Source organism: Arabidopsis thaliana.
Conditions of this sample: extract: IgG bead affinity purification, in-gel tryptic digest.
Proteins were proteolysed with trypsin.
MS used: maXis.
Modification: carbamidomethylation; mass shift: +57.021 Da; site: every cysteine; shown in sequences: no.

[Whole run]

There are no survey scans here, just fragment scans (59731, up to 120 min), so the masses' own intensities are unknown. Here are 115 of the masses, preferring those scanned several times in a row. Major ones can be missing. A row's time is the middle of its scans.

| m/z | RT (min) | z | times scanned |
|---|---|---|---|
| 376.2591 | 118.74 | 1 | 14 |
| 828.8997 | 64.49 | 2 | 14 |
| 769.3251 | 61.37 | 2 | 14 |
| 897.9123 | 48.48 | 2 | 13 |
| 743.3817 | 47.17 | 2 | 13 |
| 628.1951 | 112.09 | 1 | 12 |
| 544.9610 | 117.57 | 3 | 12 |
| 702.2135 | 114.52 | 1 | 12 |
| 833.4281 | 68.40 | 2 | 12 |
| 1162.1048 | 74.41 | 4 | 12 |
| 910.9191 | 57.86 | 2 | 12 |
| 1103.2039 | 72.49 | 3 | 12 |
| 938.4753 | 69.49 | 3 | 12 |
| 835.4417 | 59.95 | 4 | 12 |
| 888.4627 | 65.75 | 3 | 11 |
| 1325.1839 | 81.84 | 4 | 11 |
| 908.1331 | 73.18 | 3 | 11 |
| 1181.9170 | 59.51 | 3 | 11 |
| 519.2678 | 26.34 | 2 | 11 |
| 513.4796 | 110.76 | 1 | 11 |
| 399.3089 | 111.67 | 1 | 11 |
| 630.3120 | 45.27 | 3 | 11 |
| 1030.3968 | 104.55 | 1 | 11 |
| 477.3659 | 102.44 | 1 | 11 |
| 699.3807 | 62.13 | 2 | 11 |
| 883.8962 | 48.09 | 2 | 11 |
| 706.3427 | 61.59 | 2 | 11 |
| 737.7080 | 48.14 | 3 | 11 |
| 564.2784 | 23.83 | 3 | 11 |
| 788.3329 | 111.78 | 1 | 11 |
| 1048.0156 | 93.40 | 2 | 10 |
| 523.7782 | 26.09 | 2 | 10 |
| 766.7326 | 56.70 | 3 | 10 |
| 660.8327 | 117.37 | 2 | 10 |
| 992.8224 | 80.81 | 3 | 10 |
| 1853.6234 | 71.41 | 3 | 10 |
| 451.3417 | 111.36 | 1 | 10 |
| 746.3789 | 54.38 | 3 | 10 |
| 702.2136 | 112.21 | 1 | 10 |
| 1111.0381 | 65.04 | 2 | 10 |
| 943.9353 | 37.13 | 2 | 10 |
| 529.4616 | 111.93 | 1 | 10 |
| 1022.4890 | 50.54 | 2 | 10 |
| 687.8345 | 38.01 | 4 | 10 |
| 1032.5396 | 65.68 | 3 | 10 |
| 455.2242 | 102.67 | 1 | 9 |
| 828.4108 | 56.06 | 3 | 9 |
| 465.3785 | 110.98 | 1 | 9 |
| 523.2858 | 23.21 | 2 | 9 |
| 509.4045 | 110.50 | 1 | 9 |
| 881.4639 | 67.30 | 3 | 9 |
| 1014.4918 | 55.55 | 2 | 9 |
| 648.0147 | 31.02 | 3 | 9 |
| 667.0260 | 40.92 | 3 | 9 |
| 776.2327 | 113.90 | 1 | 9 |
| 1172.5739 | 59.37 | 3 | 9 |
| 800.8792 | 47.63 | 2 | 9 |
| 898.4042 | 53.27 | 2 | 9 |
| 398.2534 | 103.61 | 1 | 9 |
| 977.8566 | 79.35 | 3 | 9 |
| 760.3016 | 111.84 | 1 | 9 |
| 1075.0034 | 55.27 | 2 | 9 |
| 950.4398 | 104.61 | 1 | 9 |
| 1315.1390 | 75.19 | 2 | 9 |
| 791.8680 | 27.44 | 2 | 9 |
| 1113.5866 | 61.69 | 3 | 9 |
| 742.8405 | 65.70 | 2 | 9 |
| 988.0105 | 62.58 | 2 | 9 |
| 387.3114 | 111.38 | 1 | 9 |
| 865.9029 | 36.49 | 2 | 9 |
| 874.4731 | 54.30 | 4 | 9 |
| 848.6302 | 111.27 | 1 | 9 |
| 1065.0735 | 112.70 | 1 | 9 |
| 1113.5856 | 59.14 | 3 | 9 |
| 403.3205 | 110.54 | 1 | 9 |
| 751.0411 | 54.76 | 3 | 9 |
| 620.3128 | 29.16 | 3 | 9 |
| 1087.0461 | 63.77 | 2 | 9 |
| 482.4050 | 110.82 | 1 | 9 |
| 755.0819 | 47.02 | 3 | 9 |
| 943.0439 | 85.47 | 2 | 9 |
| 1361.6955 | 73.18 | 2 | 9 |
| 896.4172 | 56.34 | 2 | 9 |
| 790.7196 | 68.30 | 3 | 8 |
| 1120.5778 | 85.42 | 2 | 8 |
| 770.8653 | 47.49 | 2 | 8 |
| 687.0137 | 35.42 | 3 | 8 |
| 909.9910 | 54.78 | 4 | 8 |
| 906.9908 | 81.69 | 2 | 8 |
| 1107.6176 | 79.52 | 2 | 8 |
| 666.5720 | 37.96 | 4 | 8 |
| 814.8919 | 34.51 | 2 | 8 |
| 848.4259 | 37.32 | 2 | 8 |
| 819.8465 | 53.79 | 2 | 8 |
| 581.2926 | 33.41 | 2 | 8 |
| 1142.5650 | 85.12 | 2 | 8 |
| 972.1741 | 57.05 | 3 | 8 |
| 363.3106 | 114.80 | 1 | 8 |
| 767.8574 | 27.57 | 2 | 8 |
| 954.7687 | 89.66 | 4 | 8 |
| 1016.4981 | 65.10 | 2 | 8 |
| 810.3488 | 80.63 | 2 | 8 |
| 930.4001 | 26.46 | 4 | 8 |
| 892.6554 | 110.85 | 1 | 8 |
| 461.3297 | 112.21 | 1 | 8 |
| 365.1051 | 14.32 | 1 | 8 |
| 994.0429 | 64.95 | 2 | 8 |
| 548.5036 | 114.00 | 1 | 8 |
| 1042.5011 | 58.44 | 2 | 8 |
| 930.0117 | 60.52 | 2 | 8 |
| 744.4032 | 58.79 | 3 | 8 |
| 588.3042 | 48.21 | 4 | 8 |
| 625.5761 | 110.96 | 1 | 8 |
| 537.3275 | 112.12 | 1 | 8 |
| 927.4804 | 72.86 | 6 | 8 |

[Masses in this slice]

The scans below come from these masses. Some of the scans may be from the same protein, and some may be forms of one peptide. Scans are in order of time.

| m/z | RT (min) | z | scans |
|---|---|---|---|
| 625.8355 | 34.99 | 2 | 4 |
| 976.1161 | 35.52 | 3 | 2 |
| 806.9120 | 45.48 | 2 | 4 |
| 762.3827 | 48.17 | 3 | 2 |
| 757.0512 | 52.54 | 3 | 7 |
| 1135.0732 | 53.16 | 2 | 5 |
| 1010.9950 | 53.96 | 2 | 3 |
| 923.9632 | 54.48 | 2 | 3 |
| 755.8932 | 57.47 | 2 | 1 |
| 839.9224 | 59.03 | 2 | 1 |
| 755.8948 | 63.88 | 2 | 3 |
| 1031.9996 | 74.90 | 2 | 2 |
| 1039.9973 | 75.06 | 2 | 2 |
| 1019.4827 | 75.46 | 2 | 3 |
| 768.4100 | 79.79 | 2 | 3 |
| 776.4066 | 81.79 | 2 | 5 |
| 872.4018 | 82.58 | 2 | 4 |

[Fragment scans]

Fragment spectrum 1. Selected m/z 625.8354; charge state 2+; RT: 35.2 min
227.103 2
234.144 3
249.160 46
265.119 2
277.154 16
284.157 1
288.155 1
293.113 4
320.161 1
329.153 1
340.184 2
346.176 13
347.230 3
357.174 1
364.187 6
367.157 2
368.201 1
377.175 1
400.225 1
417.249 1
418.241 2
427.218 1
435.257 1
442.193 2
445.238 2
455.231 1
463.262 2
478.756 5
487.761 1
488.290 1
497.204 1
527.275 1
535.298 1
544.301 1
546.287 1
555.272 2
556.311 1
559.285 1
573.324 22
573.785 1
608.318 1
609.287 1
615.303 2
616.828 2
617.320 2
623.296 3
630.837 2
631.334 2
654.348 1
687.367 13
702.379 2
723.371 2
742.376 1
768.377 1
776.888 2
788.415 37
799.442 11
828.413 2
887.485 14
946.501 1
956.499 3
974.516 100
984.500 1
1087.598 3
Peak assignments:
* 227.103 = int PE
* 234.144 = y2
* 249.160 = a2
* 277.154 = b2
* 288.155 = int SVT
* 340.184 = int PEL
* 346.176 = b3-H2O
* 347.230 = y3
* 364.187 = b3
* 427.218 = int PELS
* 442.193 = int TNPE
* 478.756 = y9-H2O^2+
* 487.761 = y9^2+
* 535.298 = y10-H2O^2+
* 544.301 = y10^2+
* 546.287 = b5-H2O
* 573.324 = y5
* 616.828 = parent-H2O^2+
* 617.320 = parent-NH3^2+
* 687.367 = y6
* 788.415 = y7
* 887.485 = y8
* 956.499 = y9-H2O
* 974.516 = y9
* 1087.598 = y10
Candidate sequences:
#1 YLSVTNPELSK, 0.99
From: Heat shock protein 90-6, mitochondrial (HSP90-6, F4JFN3)

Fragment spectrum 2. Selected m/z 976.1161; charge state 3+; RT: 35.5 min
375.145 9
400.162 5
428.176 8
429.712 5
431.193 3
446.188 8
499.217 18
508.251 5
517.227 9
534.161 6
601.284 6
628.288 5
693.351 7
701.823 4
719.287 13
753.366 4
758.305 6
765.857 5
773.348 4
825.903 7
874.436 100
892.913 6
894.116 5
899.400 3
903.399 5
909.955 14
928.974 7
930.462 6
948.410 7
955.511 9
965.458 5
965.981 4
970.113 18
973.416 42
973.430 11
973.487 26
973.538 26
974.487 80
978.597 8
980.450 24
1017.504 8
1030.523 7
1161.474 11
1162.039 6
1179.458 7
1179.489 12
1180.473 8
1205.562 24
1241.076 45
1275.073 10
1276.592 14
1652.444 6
Peak assignments:
* 375.145 = b4
* 428.176 = b5-H2O
* 446.188 = b5
* 499.217 = b6-H2O
* 517.227 = b6
* 693.351 = y11^2+
* 719.287 = b8
* 825.903 = y14^2+
* 874.436 = y15^2+
* 909.955 = y16^2+
* 965.458 = y17-NH3^2+
* 970.113 = parent-H2O^3+
* 973.430 = b20^2+
* 1017.504 = y18^2+
* 1161.474 = b13-H2O
* 1162.039 = y21^2+
* 1179.489 = b13
* 1205.562 = y22^2+
* 1241.076 = y23^2+
* 1275.073 = b25-NH3^2+
* 1276.592 = y24^2+
Candidate sequences:
#1 ESSAAASDSSSQAPPPAEKFEYQAEVSR, 0.90
From: Heat shock protein 90-6, mitochondrial (HSP90-6, F4JFN3)

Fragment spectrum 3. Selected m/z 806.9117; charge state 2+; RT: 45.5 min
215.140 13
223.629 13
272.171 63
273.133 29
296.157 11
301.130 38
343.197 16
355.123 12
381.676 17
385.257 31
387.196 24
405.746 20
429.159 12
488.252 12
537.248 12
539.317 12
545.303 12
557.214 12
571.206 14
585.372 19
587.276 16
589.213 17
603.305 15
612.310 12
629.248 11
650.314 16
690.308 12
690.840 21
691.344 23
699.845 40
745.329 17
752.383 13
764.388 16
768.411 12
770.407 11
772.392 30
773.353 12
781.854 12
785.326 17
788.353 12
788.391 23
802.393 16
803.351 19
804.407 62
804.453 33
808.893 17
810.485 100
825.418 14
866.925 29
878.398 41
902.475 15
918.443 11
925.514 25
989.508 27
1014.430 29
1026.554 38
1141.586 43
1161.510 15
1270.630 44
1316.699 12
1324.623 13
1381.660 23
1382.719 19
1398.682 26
Peak assignments:
* 215.140 = b2
* 272.171 = y2
* 343.197 = b3
* 385.257 = y3
* 405.746 = y7^2+
* 429.159 = int DTDP
* 539.317 = int PQSLI
* 585.372 = y5
* 587.276 = b5
* 690.840 = y12-H2O^2+
* 691.344 = y12-NH3^2+
* 699.845 = y12^2+
* 785.326 = b7-H2O
* 803.351 = b7
* 810.485 = y7
* 925.514 = y8
* 1026.554 = y9
* 1141.586 = y10
* 1270.630 = y11
* 1324.623 = b12-NH3
* 1381.660 = y12-NH3
* 1398.682 = y12
Candidate sequences:
#1 TIQEDTDPQSLIPR, 0.99
From: Heat shock protein 90-6, mitochondrial (HSP90-6, F4JFN3)

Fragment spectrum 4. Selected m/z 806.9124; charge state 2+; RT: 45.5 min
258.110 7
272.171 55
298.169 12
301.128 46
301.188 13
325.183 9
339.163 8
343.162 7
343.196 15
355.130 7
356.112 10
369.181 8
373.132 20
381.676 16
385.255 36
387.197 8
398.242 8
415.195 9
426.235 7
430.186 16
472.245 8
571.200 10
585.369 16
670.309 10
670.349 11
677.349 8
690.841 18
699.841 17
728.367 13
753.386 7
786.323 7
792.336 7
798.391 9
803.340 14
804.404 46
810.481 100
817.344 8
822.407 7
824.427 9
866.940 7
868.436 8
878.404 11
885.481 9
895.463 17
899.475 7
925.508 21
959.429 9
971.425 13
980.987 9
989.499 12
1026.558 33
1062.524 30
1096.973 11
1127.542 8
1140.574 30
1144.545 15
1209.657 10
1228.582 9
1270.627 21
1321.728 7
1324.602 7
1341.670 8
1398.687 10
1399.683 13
The same precursor as scan 3 and at about the same time. Shared peaks include scan 3's y3, y5, y7, y8, y9, y11, y12 and y12^2+.
Peak assignments:
* 258.110 = int QE
* 272.171 = y2
* 325.183 = b3-H2O
* 343.196 = b3
* 373.132 = int QED
* 385.255 = y3
* 426.235 = int PQSL
* 472.245 = b4
* 585.369 = y5
* 670.309 = b6-H2O
* 690.841 = y12-H2O^2+
* 699.841 = y12^2+
* 786.323 = b7-NH3
* 798.391 = parent-NH3^2+
* 803.340 = b7
* 810.481 = y7
* 925.508 = y8
* 1026.558 = y9
* 1228.582 = b11
* 1270.627 = y11
* 1398.687 = y12
* 1399.683 = y12 iso1
Candidate sequences:
#1 TIQEDTDPQSLIPR, 0.99
From: Heat shock protein 90-6, mitochondrial (HSP90-6, F4JFN3)

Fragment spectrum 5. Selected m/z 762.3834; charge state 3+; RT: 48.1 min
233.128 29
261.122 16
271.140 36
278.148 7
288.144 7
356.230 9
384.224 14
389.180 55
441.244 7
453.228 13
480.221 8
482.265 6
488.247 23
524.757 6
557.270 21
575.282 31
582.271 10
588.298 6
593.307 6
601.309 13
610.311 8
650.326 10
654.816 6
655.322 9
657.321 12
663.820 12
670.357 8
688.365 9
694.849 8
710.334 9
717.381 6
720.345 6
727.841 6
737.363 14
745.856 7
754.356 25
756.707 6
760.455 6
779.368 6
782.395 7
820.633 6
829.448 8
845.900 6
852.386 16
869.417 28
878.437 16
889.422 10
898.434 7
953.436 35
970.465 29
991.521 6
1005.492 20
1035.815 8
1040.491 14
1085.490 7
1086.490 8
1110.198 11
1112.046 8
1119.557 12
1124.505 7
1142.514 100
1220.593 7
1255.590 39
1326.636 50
Peak assignments:
* 480.221 = y4
* 524.757 = y10-H2O^2+
* 575.282 = y11-H2O^2+
* 593.307 = y5
* 601.309 = b11-H2O^2+
* 610.311 = b11^2+
* 650.326 = y6
* 688.365 = y13-H2O^2+
* 717.381 = b13^2+
* 720.345 = b6
* 737.363 = y7
* 756.707 = parent-NH3^3+
* 852.386 = y8
* 953.436 = y9
* 1005.492 = b9
Candidate sequences:
#1 IYADKEN[Deamidated]GIITLTDSGIGM[Oxidation]TR, 0.85
From: Heat shock protein 90-6, mitochondrial (HSP90-6, F4JFN3)

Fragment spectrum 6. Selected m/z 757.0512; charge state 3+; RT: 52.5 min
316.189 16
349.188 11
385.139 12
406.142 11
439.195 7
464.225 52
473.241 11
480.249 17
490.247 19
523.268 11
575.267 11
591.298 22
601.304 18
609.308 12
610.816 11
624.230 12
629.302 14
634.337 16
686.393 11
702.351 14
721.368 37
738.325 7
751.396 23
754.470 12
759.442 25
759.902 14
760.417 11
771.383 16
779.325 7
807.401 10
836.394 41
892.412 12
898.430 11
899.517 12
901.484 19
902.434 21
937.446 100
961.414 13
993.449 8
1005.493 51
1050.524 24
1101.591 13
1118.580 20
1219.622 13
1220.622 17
Against scan 5, the neutral mass is about 16.00 Da lighter. Recurring here: that scan's b9. Moved by the same mass: that scan's y4 to 464.225, y6 to 634.337, y7 to 721.368, y8 to 836.394, y9 to 937.446.
Peak assignments:
* 316.189 = int TLT
* 464.225 = y4
* 601.304 = b11-H2O^2+
* 634.337 = y6
* 702.351 = b6-H2O
* 721.368 = y7
* 836.394 = y8
* 892.412 = b8
* 937.446 = y9
* 1005.493 = b9
* 1050.524 = y10
* 1118.580 = b10
* 1219.622 = b11
* 1220.622 = b11 iso1
Candidate sequences:
#1 IYADKEN[Deamidated]GIITLTDSGIGMTR, 0.80
From: Heat shock protein 90-6, mitochondrial (HSP90-6, F4JFN3), if the peptide is right

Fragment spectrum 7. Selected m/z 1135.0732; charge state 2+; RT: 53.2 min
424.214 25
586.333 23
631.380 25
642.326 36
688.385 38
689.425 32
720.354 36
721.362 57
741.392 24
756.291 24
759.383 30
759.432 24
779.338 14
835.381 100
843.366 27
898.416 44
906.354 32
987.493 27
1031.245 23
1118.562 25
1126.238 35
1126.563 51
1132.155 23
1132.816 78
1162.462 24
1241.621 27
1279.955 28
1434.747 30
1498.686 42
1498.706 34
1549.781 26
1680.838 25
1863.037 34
Peak assignments:
* 720.354 = b6
* 721.362 = y7
* 835.381 = b7
* 1118.562 = b10
* 1126.563 = parent-NH3^2+
* 1434.747 = y14
* 1549.781 = y15
Candidate sequences:
#1 IYADKEN[Deamidated]GIITLTDSGIGMTR, 0.60
From: Heat shock protein 90-6, mitochondrial (HSP90-6, F4JFN3), if the peptide is right

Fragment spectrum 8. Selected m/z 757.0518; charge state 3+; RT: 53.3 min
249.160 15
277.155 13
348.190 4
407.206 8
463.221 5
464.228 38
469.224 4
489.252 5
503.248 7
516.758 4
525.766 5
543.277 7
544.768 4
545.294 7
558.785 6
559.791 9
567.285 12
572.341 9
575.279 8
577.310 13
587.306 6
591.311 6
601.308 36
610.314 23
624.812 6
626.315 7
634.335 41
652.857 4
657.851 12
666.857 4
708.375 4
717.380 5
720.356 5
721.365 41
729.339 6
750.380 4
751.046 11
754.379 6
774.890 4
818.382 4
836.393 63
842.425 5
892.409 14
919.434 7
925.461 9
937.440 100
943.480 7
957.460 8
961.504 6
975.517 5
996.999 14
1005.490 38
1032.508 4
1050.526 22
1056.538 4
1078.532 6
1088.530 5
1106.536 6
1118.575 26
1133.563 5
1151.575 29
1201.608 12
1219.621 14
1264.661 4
Relative to scan 5, the neutral mass is about 15.99 Da lighter. The peaks in common include that scan's b6, b9, b11^2+ and b13^2+. Shifted by that mass: that scan's y4 to 464.228, y5 to 577.310, y6 to 634.335, y7 to 721.365, y8 to 836.393.
Peak assignments:
* 249.160 = a2
* 277.155 = b2
* 348.190 = b3
* 407.206 = y3
* 463.221 = b4
* 464.228 = y4
* 469.224 = y9^2+
* 503.248 = b9^2+
* 516.758 = y10-H2O^2+
* 525.766 = y10^2+
* 559.791 = b10^2+
* 567.285 = y11-H2O^2+
* 577.310 = y5
* 591.311 = b5
* 601.308 = b11-H2O^2+
* 610.314 = b11^2+
* 634.335 = y6
* 657.851 = b12-H2O^2+
* 666.857 = b12^2+
* 708.375 = b13-H2O^2+
* 717.380 = b13^2+
* 720.356 = b6
* 721.365 = y7
* 751.046 = parent-H2O^3+
* 774.890 = b14^2+
* 818.382 = y8-H2O
* 836.393 = y8
* 892.409 = b8
* 919.434 = y9-H2O
* 937.440 = y9
* 996.999 = y19^2+
* 1005.490 = b9
* 1032.508 = y10-H2O
* 1050.526 = y10
* 1078.532 = y20^2+
* 1118.575 = b10
* 1133.563 = y11-H2O
* 1151.575 = y11
* 1201.608 = b11-H2O
* 1219.621 = b11
* 1264.661 = y12
Candidate sequences:
#1 IYADKEN[Deamidated]GIITLTDSGIGMTR, 0.95
From: Heat shock protein 90-6, mitochondrial (HSP90-6, F4JFN3)

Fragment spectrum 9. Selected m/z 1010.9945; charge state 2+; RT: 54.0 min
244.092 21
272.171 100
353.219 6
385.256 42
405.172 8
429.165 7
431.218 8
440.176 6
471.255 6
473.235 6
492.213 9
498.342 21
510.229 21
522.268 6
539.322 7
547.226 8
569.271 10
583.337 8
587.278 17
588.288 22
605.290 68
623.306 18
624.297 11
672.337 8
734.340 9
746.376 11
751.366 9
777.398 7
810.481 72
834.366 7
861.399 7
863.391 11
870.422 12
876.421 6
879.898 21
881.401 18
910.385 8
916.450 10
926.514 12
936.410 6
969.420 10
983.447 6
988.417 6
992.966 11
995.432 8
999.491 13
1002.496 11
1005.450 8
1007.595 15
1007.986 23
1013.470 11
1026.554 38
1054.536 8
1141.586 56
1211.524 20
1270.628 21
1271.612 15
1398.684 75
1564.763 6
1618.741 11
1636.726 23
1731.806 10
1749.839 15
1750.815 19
Relative to scan 4, this peptide measures about 408.16 Da heavier. Recurring here: that scan's y2, y3, y7, y9, y11 and y12. Shifted by that mass: scan 4's b3 to 751.366 (b7 here), b7 to 1211.524 (b11 here), b11 to 1636.726 (b15 here).
Peak assignments:
* 244.092 = b3-H2O
* 272.171 = y2
* 385.256 = y3
* 429.165 = int DTDP
* 492.213 = b5-H2O
* 498.342 = y4
* 510.229 = b5
* 539.322 = int PQSLI
* 605.290 = b6-H2O
* 623.306 = b6
* 734.340 = b7-NH3
* 751.366 = b7
* 810.481 = y7
* 863.391 = b8-NH3
* 995.432 = b9
* 1002.496 = parent-NH3^2+
* 1026.554 = y9
* 1141.586 = y10
* 1211.524 = b11
* 1270.628 = y11
* 1398.684 = y12
* 1618.741 = b15-H2O
* 1636.726 = b15
* 1731.806 = b16-H2O
* 1749.839 = b16
Candidate sequences:
#1 SSSFTIQEDTDPQSLIPR, 0.99
From: Heat shock protein 90-6, mitochondrial (HSP90-6, F4JFN3)

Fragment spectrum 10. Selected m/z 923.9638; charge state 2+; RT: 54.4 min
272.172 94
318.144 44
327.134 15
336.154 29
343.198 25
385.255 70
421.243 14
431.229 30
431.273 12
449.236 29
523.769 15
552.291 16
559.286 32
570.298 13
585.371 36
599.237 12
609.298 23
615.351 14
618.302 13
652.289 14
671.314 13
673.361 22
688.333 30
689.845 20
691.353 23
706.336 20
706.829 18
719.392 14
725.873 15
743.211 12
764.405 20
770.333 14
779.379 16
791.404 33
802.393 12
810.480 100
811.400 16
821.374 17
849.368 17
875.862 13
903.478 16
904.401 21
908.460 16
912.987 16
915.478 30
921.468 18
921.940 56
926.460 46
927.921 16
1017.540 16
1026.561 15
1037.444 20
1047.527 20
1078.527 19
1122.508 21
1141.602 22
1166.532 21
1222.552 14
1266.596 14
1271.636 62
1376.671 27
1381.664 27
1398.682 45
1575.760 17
Against scan 9, this peptide measures about 174.06 Da lighter. Recurring here: that scan's y2, y3, y7, y9, y10 and y12. Shifted by that mass: scan 9's b6 to 449.236 (b4 here), b9 to 821.374 (b7 here), b11 to 1037.444 (b9 here), b16 to 1575.760 (b14 here).
Peak assignments:
* 272.172 = y2
* 318.144 = b3-H2O
* 336.154 = b3
* 343.198 = int TIQ
* 385.255 = y3
* 421.243 = a4
* 431.229 = b4-H2O
* 449.236 = b4
* 559.286 = b5-H2O
* 585.371 = y5
* 688.333 = b6-H2O
* 706.336 = b6
* 810.480 = y7
* 821.374 = b7
* 904.401 = b8-H2O
* 1026.561 = y9
* 1037.444 = b9
* 1141.602 = y10
* 1381.664 = y12-NH3
* 1398.682 = y12
* 1575.760 = b14
Candidate sequences:
#1 SFTIQEDTDPQSLIPR, 0.99
From: Heat shock protein 90-6, mitochondrial (HSP90-6, F4JFN3)

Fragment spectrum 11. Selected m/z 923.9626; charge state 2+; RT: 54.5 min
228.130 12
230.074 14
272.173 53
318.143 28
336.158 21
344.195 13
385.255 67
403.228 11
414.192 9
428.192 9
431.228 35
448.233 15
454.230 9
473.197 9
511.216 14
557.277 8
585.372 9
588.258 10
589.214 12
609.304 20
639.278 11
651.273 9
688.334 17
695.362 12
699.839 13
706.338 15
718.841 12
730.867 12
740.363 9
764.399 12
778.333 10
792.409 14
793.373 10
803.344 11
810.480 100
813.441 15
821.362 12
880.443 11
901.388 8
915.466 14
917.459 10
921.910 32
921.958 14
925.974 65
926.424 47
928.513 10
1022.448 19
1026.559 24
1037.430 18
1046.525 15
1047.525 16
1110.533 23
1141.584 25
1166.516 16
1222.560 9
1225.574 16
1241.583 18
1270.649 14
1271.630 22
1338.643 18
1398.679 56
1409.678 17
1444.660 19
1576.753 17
The same precursor as scan 10 and at about the same time. Shared peaks include that scan's b9, y2, y3, y5, y7, y9, y10 and y12.
Peak assignments:
* 272.173 = y2
* 318.143 = b3-H2O
* 336.158 = b3
* 385.255 = y3
* 431.228 = b4-H2O
* 585.372 = y5
* 688.334 = b6-H2O
* 699.839 = y12^2+
* 706.338 = b6
* 793.373 = a7
* 803.344 = b7-H2O
* 810.480 = y7
* 821.362 = b7
* 880.443 = y15^2+
* 915.466 = parent-NH3^2+
* 1026.559 = y9
* 1037.430 = b9
* 1141.584 = y10
* 1270.649 = y11
* 1398.679 = y12
* 1444.660 = b13-H2O
Candidate sequences:
#1 SFTIQEDTDPQSLIPR, 0.99
From: Heat shock protein 90-6, mitochondrial (HSP90-6, F4JFN3)

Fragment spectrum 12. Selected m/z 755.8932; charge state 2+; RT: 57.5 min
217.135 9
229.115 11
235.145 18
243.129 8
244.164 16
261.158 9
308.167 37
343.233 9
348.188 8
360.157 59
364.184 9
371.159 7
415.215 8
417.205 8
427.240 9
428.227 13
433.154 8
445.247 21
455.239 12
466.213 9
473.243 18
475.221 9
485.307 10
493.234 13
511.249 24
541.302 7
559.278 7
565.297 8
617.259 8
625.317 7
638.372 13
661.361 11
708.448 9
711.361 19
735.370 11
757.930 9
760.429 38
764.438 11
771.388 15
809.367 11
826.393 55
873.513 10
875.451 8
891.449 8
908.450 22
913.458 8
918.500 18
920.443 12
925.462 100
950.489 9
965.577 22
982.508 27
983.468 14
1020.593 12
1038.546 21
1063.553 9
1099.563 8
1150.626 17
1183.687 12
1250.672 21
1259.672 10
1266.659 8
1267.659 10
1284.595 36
Peak assignments:
* 217.135 = a2
* 261.158 = y2
* 348.188 = y3
* 360.157 = b3
* 364.184 = int SLY
* 415.215 = int IVN[Deamidated]S
* 445.247 = a4
* 473.243 = b4
* 493.234 = y4-H2O
* 511.249 = y4
* 625.317 = y11-NH3^2+
* 711.361 = y6
* 809.367 = y7-NH3
* 826.393 = y7
* 925.462 = y8
* 1038.546 = y9
* 1266.659 = y11
* 1267.659 = y11 iso1
Candidate sequences:
#1 LMDLIVN[Deamidated]SLYSNK, 0.95
From: Heat shock protein 90-6, mitochondrial (HSP90-6, F4JFN3)

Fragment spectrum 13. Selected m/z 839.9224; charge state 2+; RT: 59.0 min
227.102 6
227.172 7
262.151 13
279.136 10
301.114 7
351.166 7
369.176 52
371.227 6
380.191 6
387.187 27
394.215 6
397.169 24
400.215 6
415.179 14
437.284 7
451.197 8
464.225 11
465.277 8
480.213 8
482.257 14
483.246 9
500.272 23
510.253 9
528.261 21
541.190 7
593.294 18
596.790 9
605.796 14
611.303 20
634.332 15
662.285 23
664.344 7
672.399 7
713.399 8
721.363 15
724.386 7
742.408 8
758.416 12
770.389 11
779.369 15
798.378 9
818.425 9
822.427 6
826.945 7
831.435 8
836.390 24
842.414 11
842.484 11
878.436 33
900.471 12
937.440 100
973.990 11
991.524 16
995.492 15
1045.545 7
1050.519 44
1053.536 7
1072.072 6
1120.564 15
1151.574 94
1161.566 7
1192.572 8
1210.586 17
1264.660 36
Compared with scan 8, this peptide measures about 590.30 Da lighter. Shared peaks include scan 8's y4, y6, y7, y8, y9, y10, y11 and y12. Moved by the same mass: that scan's b9 to 415.179 (b4 here), b10 to 528.261 (b5 here).
Peak assignments:
* 227.172 = int II
* 387.187 = a4
* 397.169 = b4-H2O
* 415.179 = b4
* 464.225 = y4
* 500.272 = a5
* 510.253 = b5-H2O
* 528.261 = b5
* 611.303 = b6-H2O
* 634.332 = y6
* 721.363 = y7
* 724.386 = b7-H2O
* 742.408 = b7
* 836.390 = y8
* 937.440 = y9
* 1050.519 = y10
* 1151.574 = y11
* 1264.660 = y12
Candidate sequences:
#1 EN[Deamidated]GIITLTDSGIGMTR, 0.85
From: Heat shock protein 90-6, mitochondrial (HSP90-6, F4JFN3)

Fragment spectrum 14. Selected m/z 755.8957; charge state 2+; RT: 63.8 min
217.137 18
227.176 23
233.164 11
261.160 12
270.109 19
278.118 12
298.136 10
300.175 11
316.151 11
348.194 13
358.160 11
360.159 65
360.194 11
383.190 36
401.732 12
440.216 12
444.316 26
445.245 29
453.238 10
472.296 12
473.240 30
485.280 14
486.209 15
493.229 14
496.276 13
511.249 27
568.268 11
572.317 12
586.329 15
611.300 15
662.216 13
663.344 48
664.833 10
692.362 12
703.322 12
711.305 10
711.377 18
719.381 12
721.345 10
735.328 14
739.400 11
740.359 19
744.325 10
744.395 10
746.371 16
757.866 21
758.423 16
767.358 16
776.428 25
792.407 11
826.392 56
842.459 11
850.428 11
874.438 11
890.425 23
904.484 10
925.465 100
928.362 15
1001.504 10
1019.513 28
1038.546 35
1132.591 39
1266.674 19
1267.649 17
Same precursor as scan 12, but 6 min later. The peaks in common include that scan's y2, y3, y4, y6, y7, y8, y9 and y11.
Peak assignments:
* 217.137 = a2
* 261.160 = y2
* 316.151 = int N[Deamidated]SL
* 348.194 = y3
* 360.159 = b3
* 473.240 = b4
* 511.249 = y4
* 586.329 = b5
* 711.377 = y6
* 826.392 = y7
* 925.465 = y8
* 1038.546 = y9
* 1266.674 = y11
Candidate sequences:
#1 LMDLIVN[Deamidated]SLYSNK, 0.99
From: Heat shock protein 90-6, mitochondrial (HSP90-6, F4JFN3)

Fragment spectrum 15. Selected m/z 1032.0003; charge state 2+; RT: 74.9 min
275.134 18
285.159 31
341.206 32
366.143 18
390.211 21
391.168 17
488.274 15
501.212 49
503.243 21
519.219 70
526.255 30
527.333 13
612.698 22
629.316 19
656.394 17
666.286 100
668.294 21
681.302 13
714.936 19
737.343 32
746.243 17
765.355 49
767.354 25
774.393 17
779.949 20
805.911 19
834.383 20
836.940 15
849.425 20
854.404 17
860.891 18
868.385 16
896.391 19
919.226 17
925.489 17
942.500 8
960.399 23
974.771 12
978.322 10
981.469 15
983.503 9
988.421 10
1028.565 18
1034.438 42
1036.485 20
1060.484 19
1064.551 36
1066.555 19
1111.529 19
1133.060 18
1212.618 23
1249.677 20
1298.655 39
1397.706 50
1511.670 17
Peak assignments:
* 391.168 = b3
* 501.212 = b4-H2O
* 519.219 = b4
* 666.286 = b5
* 765.355 = b6
* 834.383 = b7-H2O
* 854.404 = y6
* 1064.551 = y8
* 1298.655 = y10
* 1397.706 = y11
Candidate sequences:
#1 [Delta:H(2)C(2)]-NYSQFVSFPIYTWQEK, 0.40
From: Heat shock protein 90-6, mitochondrial (HSP90-6, F4JFN3), if the peptide is right

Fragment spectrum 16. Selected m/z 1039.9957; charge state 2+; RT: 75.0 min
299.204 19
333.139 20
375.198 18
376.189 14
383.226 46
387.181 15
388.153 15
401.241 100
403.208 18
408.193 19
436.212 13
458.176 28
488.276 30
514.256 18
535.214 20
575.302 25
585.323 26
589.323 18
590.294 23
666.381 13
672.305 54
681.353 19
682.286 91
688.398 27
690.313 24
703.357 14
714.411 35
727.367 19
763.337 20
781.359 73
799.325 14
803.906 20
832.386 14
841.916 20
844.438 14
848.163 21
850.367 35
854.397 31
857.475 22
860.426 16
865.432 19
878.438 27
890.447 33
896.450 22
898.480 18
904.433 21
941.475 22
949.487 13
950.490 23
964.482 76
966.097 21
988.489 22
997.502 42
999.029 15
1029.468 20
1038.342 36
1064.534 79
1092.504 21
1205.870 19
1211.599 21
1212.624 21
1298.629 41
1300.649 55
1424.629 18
Peak assignments:
* 387.181 = y3-NH3
* 535.214 = b4
* 590.294 = y4
* 682.286 = b5
* 763.337 = b6-H2O
* 781.359 = b6
* 850.367 = b7-H2O
* 854.397 = y6
* 949.487 = y7-H2O
* 1064.534 = y8
* 1211.599 = y9
* 1298.629 = y10
Candidate sequences:
#1 [Acetyl]-NYSQFVSFPIYTWQEK, 0.35
From: Heat shock protein 90-6, mitochondrial (HSP90-6, F4JFN3), if the peptide is right

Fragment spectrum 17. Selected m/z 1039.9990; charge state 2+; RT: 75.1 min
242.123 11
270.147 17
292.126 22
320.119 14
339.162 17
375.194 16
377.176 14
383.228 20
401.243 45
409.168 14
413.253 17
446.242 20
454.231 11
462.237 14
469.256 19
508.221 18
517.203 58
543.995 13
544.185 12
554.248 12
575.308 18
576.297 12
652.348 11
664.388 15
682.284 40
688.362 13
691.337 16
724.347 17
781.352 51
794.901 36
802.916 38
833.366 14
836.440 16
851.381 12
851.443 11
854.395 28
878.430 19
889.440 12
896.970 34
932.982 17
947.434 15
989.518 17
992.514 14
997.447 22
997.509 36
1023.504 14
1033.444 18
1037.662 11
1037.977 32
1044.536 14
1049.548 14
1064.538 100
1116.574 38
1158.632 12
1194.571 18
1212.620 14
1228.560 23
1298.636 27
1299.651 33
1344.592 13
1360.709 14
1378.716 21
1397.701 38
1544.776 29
Peak assignments:
* 292.126 = a2
* 320.119 = b2
* 517.203 = b4-H2O
* 682.284 = b5
* 691.337 = y5
* 781.352 = b6
* 854.395 = y6
* 997.447 = b8-H2O
* 1064.538 = y8
* 1194.571 = y9-NH3
* 1298.636 = y10
* 1299.651 = y10 iso1
* 1397.701 = y11
* 1544.776 = y12
Candidate sequences:
#1 [Acetyl]-NYSQFVSFPIYTWQEK, 0.40
From: Heat shock protein 90-6, mitochondrial (HSP90-6, F4JFN3), if the peptide is right

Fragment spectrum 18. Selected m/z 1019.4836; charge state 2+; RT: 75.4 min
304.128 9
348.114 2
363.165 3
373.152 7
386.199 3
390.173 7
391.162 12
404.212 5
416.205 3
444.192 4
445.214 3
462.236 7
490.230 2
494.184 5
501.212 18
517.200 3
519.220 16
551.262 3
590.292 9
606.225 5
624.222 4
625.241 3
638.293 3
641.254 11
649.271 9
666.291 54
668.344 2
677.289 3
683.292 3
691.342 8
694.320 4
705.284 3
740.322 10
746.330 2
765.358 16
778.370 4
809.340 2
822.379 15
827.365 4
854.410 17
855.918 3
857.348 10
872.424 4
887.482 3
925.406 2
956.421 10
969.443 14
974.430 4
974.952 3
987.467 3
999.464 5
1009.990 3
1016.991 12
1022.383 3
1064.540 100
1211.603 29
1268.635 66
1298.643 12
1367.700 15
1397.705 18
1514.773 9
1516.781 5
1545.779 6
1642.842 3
Peak assignments:
* 348.114 = b3-H2O
* 363.165 = int SQF
* 386.199 = y3-H2O
* 404.212 = y3
* 462.236 = int SQFV
* 494.184 = b4
* 590.292 = y4
* 624.222 = b5-NH3
* 641.254 = b5
* 691.342 = y5
* 740.322 = b6
* 809.340 = b7-H2O
* 827.365 = b7
* 854.410 = y6
* 956.421 = b8-H2O
* 974.430 = b8
* 1064.540 = y8
* 1211.603 = y9
* 1298.643 = y10
* 1397.705 = y11
Candidate sequences:
#1 N[Deamidated]YSQFVSFPIYTWQEK, 0.95
From: Heat shock protein 90-6, mitochondrial (HSP90-6, F4JFN3)

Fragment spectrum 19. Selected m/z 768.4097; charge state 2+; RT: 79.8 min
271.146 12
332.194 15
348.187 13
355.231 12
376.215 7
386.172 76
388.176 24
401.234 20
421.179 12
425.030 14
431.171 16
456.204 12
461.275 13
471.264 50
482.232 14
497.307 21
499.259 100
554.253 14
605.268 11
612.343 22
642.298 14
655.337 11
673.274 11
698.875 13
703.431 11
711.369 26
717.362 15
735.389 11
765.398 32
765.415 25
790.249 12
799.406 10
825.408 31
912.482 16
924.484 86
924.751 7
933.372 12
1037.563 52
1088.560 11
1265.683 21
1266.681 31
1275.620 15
Peak assignments:
* 271.146 = b2
* 348.187 = y3
* 386.172 = b3
* 471.264 = a4
* 499.259 = b4
* 612.343 = b5
* 711.369 = y6
* 825.408 = y7
* 912.482 = b8
* 924.484 = y8
* 1037.563 = y9
* 1265.683 = y11
* 1266.681 = y11 iso1
Candidate sequences:
#1 [Delta:H(2)C(2)]-LMDLIVNSLYSNK, 0.85
From: Heat shock protein 90-6, mitochondrial (HSP90-6, F4JFN3)

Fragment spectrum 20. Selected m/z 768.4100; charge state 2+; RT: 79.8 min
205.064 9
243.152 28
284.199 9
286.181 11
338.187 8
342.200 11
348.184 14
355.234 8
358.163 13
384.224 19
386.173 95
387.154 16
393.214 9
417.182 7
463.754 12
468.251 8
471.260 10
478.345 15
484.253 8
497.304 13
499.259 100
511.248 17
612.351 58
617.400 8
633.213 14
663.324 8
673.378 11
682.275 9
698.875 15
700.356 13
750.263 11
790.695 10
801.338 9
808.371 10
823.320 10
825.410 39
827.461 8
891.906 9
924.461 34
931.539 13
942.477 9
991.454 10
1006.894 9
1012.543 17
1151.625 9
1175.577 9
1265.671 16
The same precursor as scan 19 and at about the same time. Shared peaks include that scan's b3, b4, b5, y3, y7 and y11.
Peak assignments:
* 243.152 = a2
* 342.200 = int DLI
* 348.184 = y3
* 386.173 = b3
* 471.260 = a4
* 499.259 = b4
* 511.248 = y4
* 612.351 = b5
* 808.371 = y7-NH3
* 825.410 = y7
* 924.461 = y8
* 1265.671 = y11
Candidate sequences:
#1 [Delta:H(2)C(2)]-LMDLIVNSLYSNK, 0.90
From: Heat shock protein 90-6, mitochondrial (HSP90-6, F4JFN3)

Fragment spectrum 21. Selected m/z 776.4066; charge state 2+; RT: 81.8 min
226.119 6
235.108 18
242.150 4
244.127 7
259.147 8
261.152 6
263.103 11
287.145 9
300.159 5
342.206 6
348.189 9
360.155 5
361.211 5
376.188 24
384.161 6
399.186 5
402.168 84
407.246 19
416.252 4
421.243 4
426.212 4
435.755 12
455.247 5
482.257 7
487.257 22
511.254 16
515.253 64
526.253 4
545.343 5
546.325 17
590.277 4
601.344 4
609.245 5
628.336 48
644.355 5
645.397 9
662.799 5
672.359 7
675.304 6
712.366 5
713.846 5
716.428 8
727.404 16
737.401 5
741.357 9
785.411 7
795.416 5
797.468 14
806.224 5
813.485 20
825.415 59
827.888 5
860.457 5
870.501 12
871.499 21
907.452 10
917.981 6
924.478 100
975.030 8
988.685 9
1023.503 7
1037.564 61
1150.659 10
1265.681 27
Relative to scan 20, this peptide measures about 15.99 Da heavier. Shared peaks include that scan's y3, y4, y7, y8 and y11. Shifted by that mass: that scan's b3 to 402.168, b4 to 515.253, b5 to 628.336.
Peak assignments:
* 244.127 = y2-NH3
* 259.147 = a2
* 261.152 = y2
* 287.145 = b2
* 348.189 = y3
* 384.161 = b3-H2O
* 402.168 = b3
* 487.257 = a4
* 511.254 = y4
* 515.253 = b4
* 628.336 = b5
* 727.404 = b6
* 825.415 = y7
* 907.452 = y8-NH3
* 924.478 = y8
* 1037.564 = y9
* 1150.659 = y10
* 1265.681 = y11
Candidate sequences:
#1 [Acetyl]-LMDLIVNSLYSNK, 0.90
From: Heat shock protein 90-6, mitochondrial (HSP90-6, F4JFN3)

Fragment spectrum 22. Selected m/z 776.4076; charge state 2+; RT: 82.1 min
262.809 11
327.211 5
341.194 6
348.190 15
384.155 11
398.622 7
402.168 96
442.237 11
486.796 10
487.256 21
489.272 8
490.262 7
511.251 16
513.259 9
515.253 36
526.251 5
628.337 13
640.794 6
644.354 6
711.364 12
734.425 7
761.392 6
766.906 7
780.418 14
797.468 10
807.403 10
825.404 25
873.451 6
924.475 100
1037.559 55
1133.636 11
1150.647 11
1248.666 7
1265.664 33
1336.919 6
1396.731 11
Same precursor as scan 21 and at about the same time. Recurring here: that scan's b5, y3, y4, y7, y8, y9, y10 and y11.
Peak assignments:
* 348.190 = y3
* 384.155 = b3-H2O
* 402.168 = b3
* 487.256 = a4
* 511.251 = y4
* 515.253 = b4
* 628.337 = b5
* 711.364 = y6
* 807.403 = y7-H2O
* 825.404 = y7
* 924.475 = y8
* 1037.559 = y9
* 1150.647 = y10
* 1265.664 = y11
Candidate sequences:
#1 [Acetyl]-LMDLIVNSLYSNK, 0.90
From: Heat shock protein 90-6, mitochondrial (HSP90-6, F4JFN3)

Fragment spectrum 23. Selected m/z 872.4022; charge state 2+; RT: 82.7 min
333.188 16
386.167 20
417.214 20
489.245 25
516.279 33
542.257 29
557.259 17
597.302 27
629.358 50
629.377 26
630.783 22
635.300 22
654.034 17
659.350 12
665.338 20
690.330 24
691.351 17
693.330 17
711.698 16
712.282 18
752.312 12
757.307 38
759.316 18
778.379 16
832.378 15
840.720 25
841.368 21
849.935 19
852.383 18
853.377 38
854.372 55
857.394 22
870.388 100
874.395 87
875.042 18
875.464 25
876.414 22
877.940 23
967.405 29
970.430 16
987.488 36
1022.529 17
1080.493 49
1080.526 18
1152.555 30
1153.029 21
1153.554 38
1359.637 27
Peak assignments:
* 386.167 = y3
* 542.257 = y5
* 757.307 = b8
* 852.383 = b9-H2O
* 870.388 = b9
* 874.395 = y8
* 987.488 = y9
Candidate sequences:
#1 DAGGDNNLIGQFGVGFY, 0.90
From: Heat shock protein 90-6, mitochondrial (HSP90-6, F4JFN3)

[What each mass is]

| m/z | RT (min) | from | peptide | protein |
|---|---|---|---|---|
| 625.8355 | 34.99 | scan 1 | YLSVTNPELSK | HSP90-6 |
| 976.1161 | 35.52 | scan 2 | ESSAAASDSSSQAPPPAEKFEYQAEVSR | HSP90-6 |
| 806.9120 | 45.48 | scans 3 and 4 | TIQEDTDPQSLIPR | HSP90-6 |
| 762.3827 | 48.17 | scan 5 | IYADKEN[Deamidated]GIITLTDSGIGM[Oxidation]TR | HSP90-6 |
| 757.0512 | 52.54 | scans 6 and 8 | IYADKEN[Deamidated]GIITLTDSGIGMTR | HSP90-6 |
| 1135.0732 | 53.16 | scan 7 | IYADKEN[Deamidated]GIITLTDSGIGMTR (uncertain) | HSP90-6, if the peptide is right |
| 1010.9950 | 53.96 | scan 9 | SSSFTIQEDTDPQSLIPR | HSP90-6 |
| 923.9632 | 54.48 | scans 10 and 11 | SFTIQEDTDPQSLIPR | HSP90-6 |
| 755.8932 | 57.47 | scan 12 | LMDLIVN[Deamidated]SLYSNK | HSP90-6 |
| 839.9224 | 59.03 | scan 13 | EN[Deamidated]GIITLTDSGIGMTR | HSP90-6 |
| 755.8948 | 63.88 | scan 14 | LMDLIVN[Deamidated]SLYSNK | HSP90-6 |
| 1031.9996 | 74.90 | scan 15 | [Delta:H(2)C(2)]-NYSQFVSFPIYTWQEK (only a guess) | HSP90-6, if the peptide is right |
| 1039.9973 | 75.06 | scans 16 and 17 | [Acetyl]-NYSQFVSFPIYTWQEK (only a guess) | HSP90-6, if the peptide is right |
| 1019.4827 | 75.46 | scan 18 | N[Deamidated]YSQFVSFPIYTWQEK | HSP90-6 |
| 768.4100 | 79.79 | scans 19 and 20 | [Delta:H(2)C(2)]-LMDLIVNSLYSNK | HSP90-6 |
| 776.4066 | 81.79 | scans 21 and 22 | [Acetyl]-LMDLIVNSLYSNK | HSP90-6 |
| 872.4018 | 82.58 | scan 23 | DAGGDNNLIGQFGVGFY | HSP90-6 |

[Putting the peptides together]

- Scans 1, 2, 3, 4, 5, 8, 9, 10, 11, 12, 13, 14, 18, 19, 20, 21, 22 and 23: 10 peptides of Heat shock protein 90-6, mitochondrial (HSP90-6, F4JFN3). These scans cover residues 78-118, 138-148, 157-177, 204-220, 250-267 and 294-309 of its 799 residues. Scans 6, 7, 15, 16 and 17 may belong here too.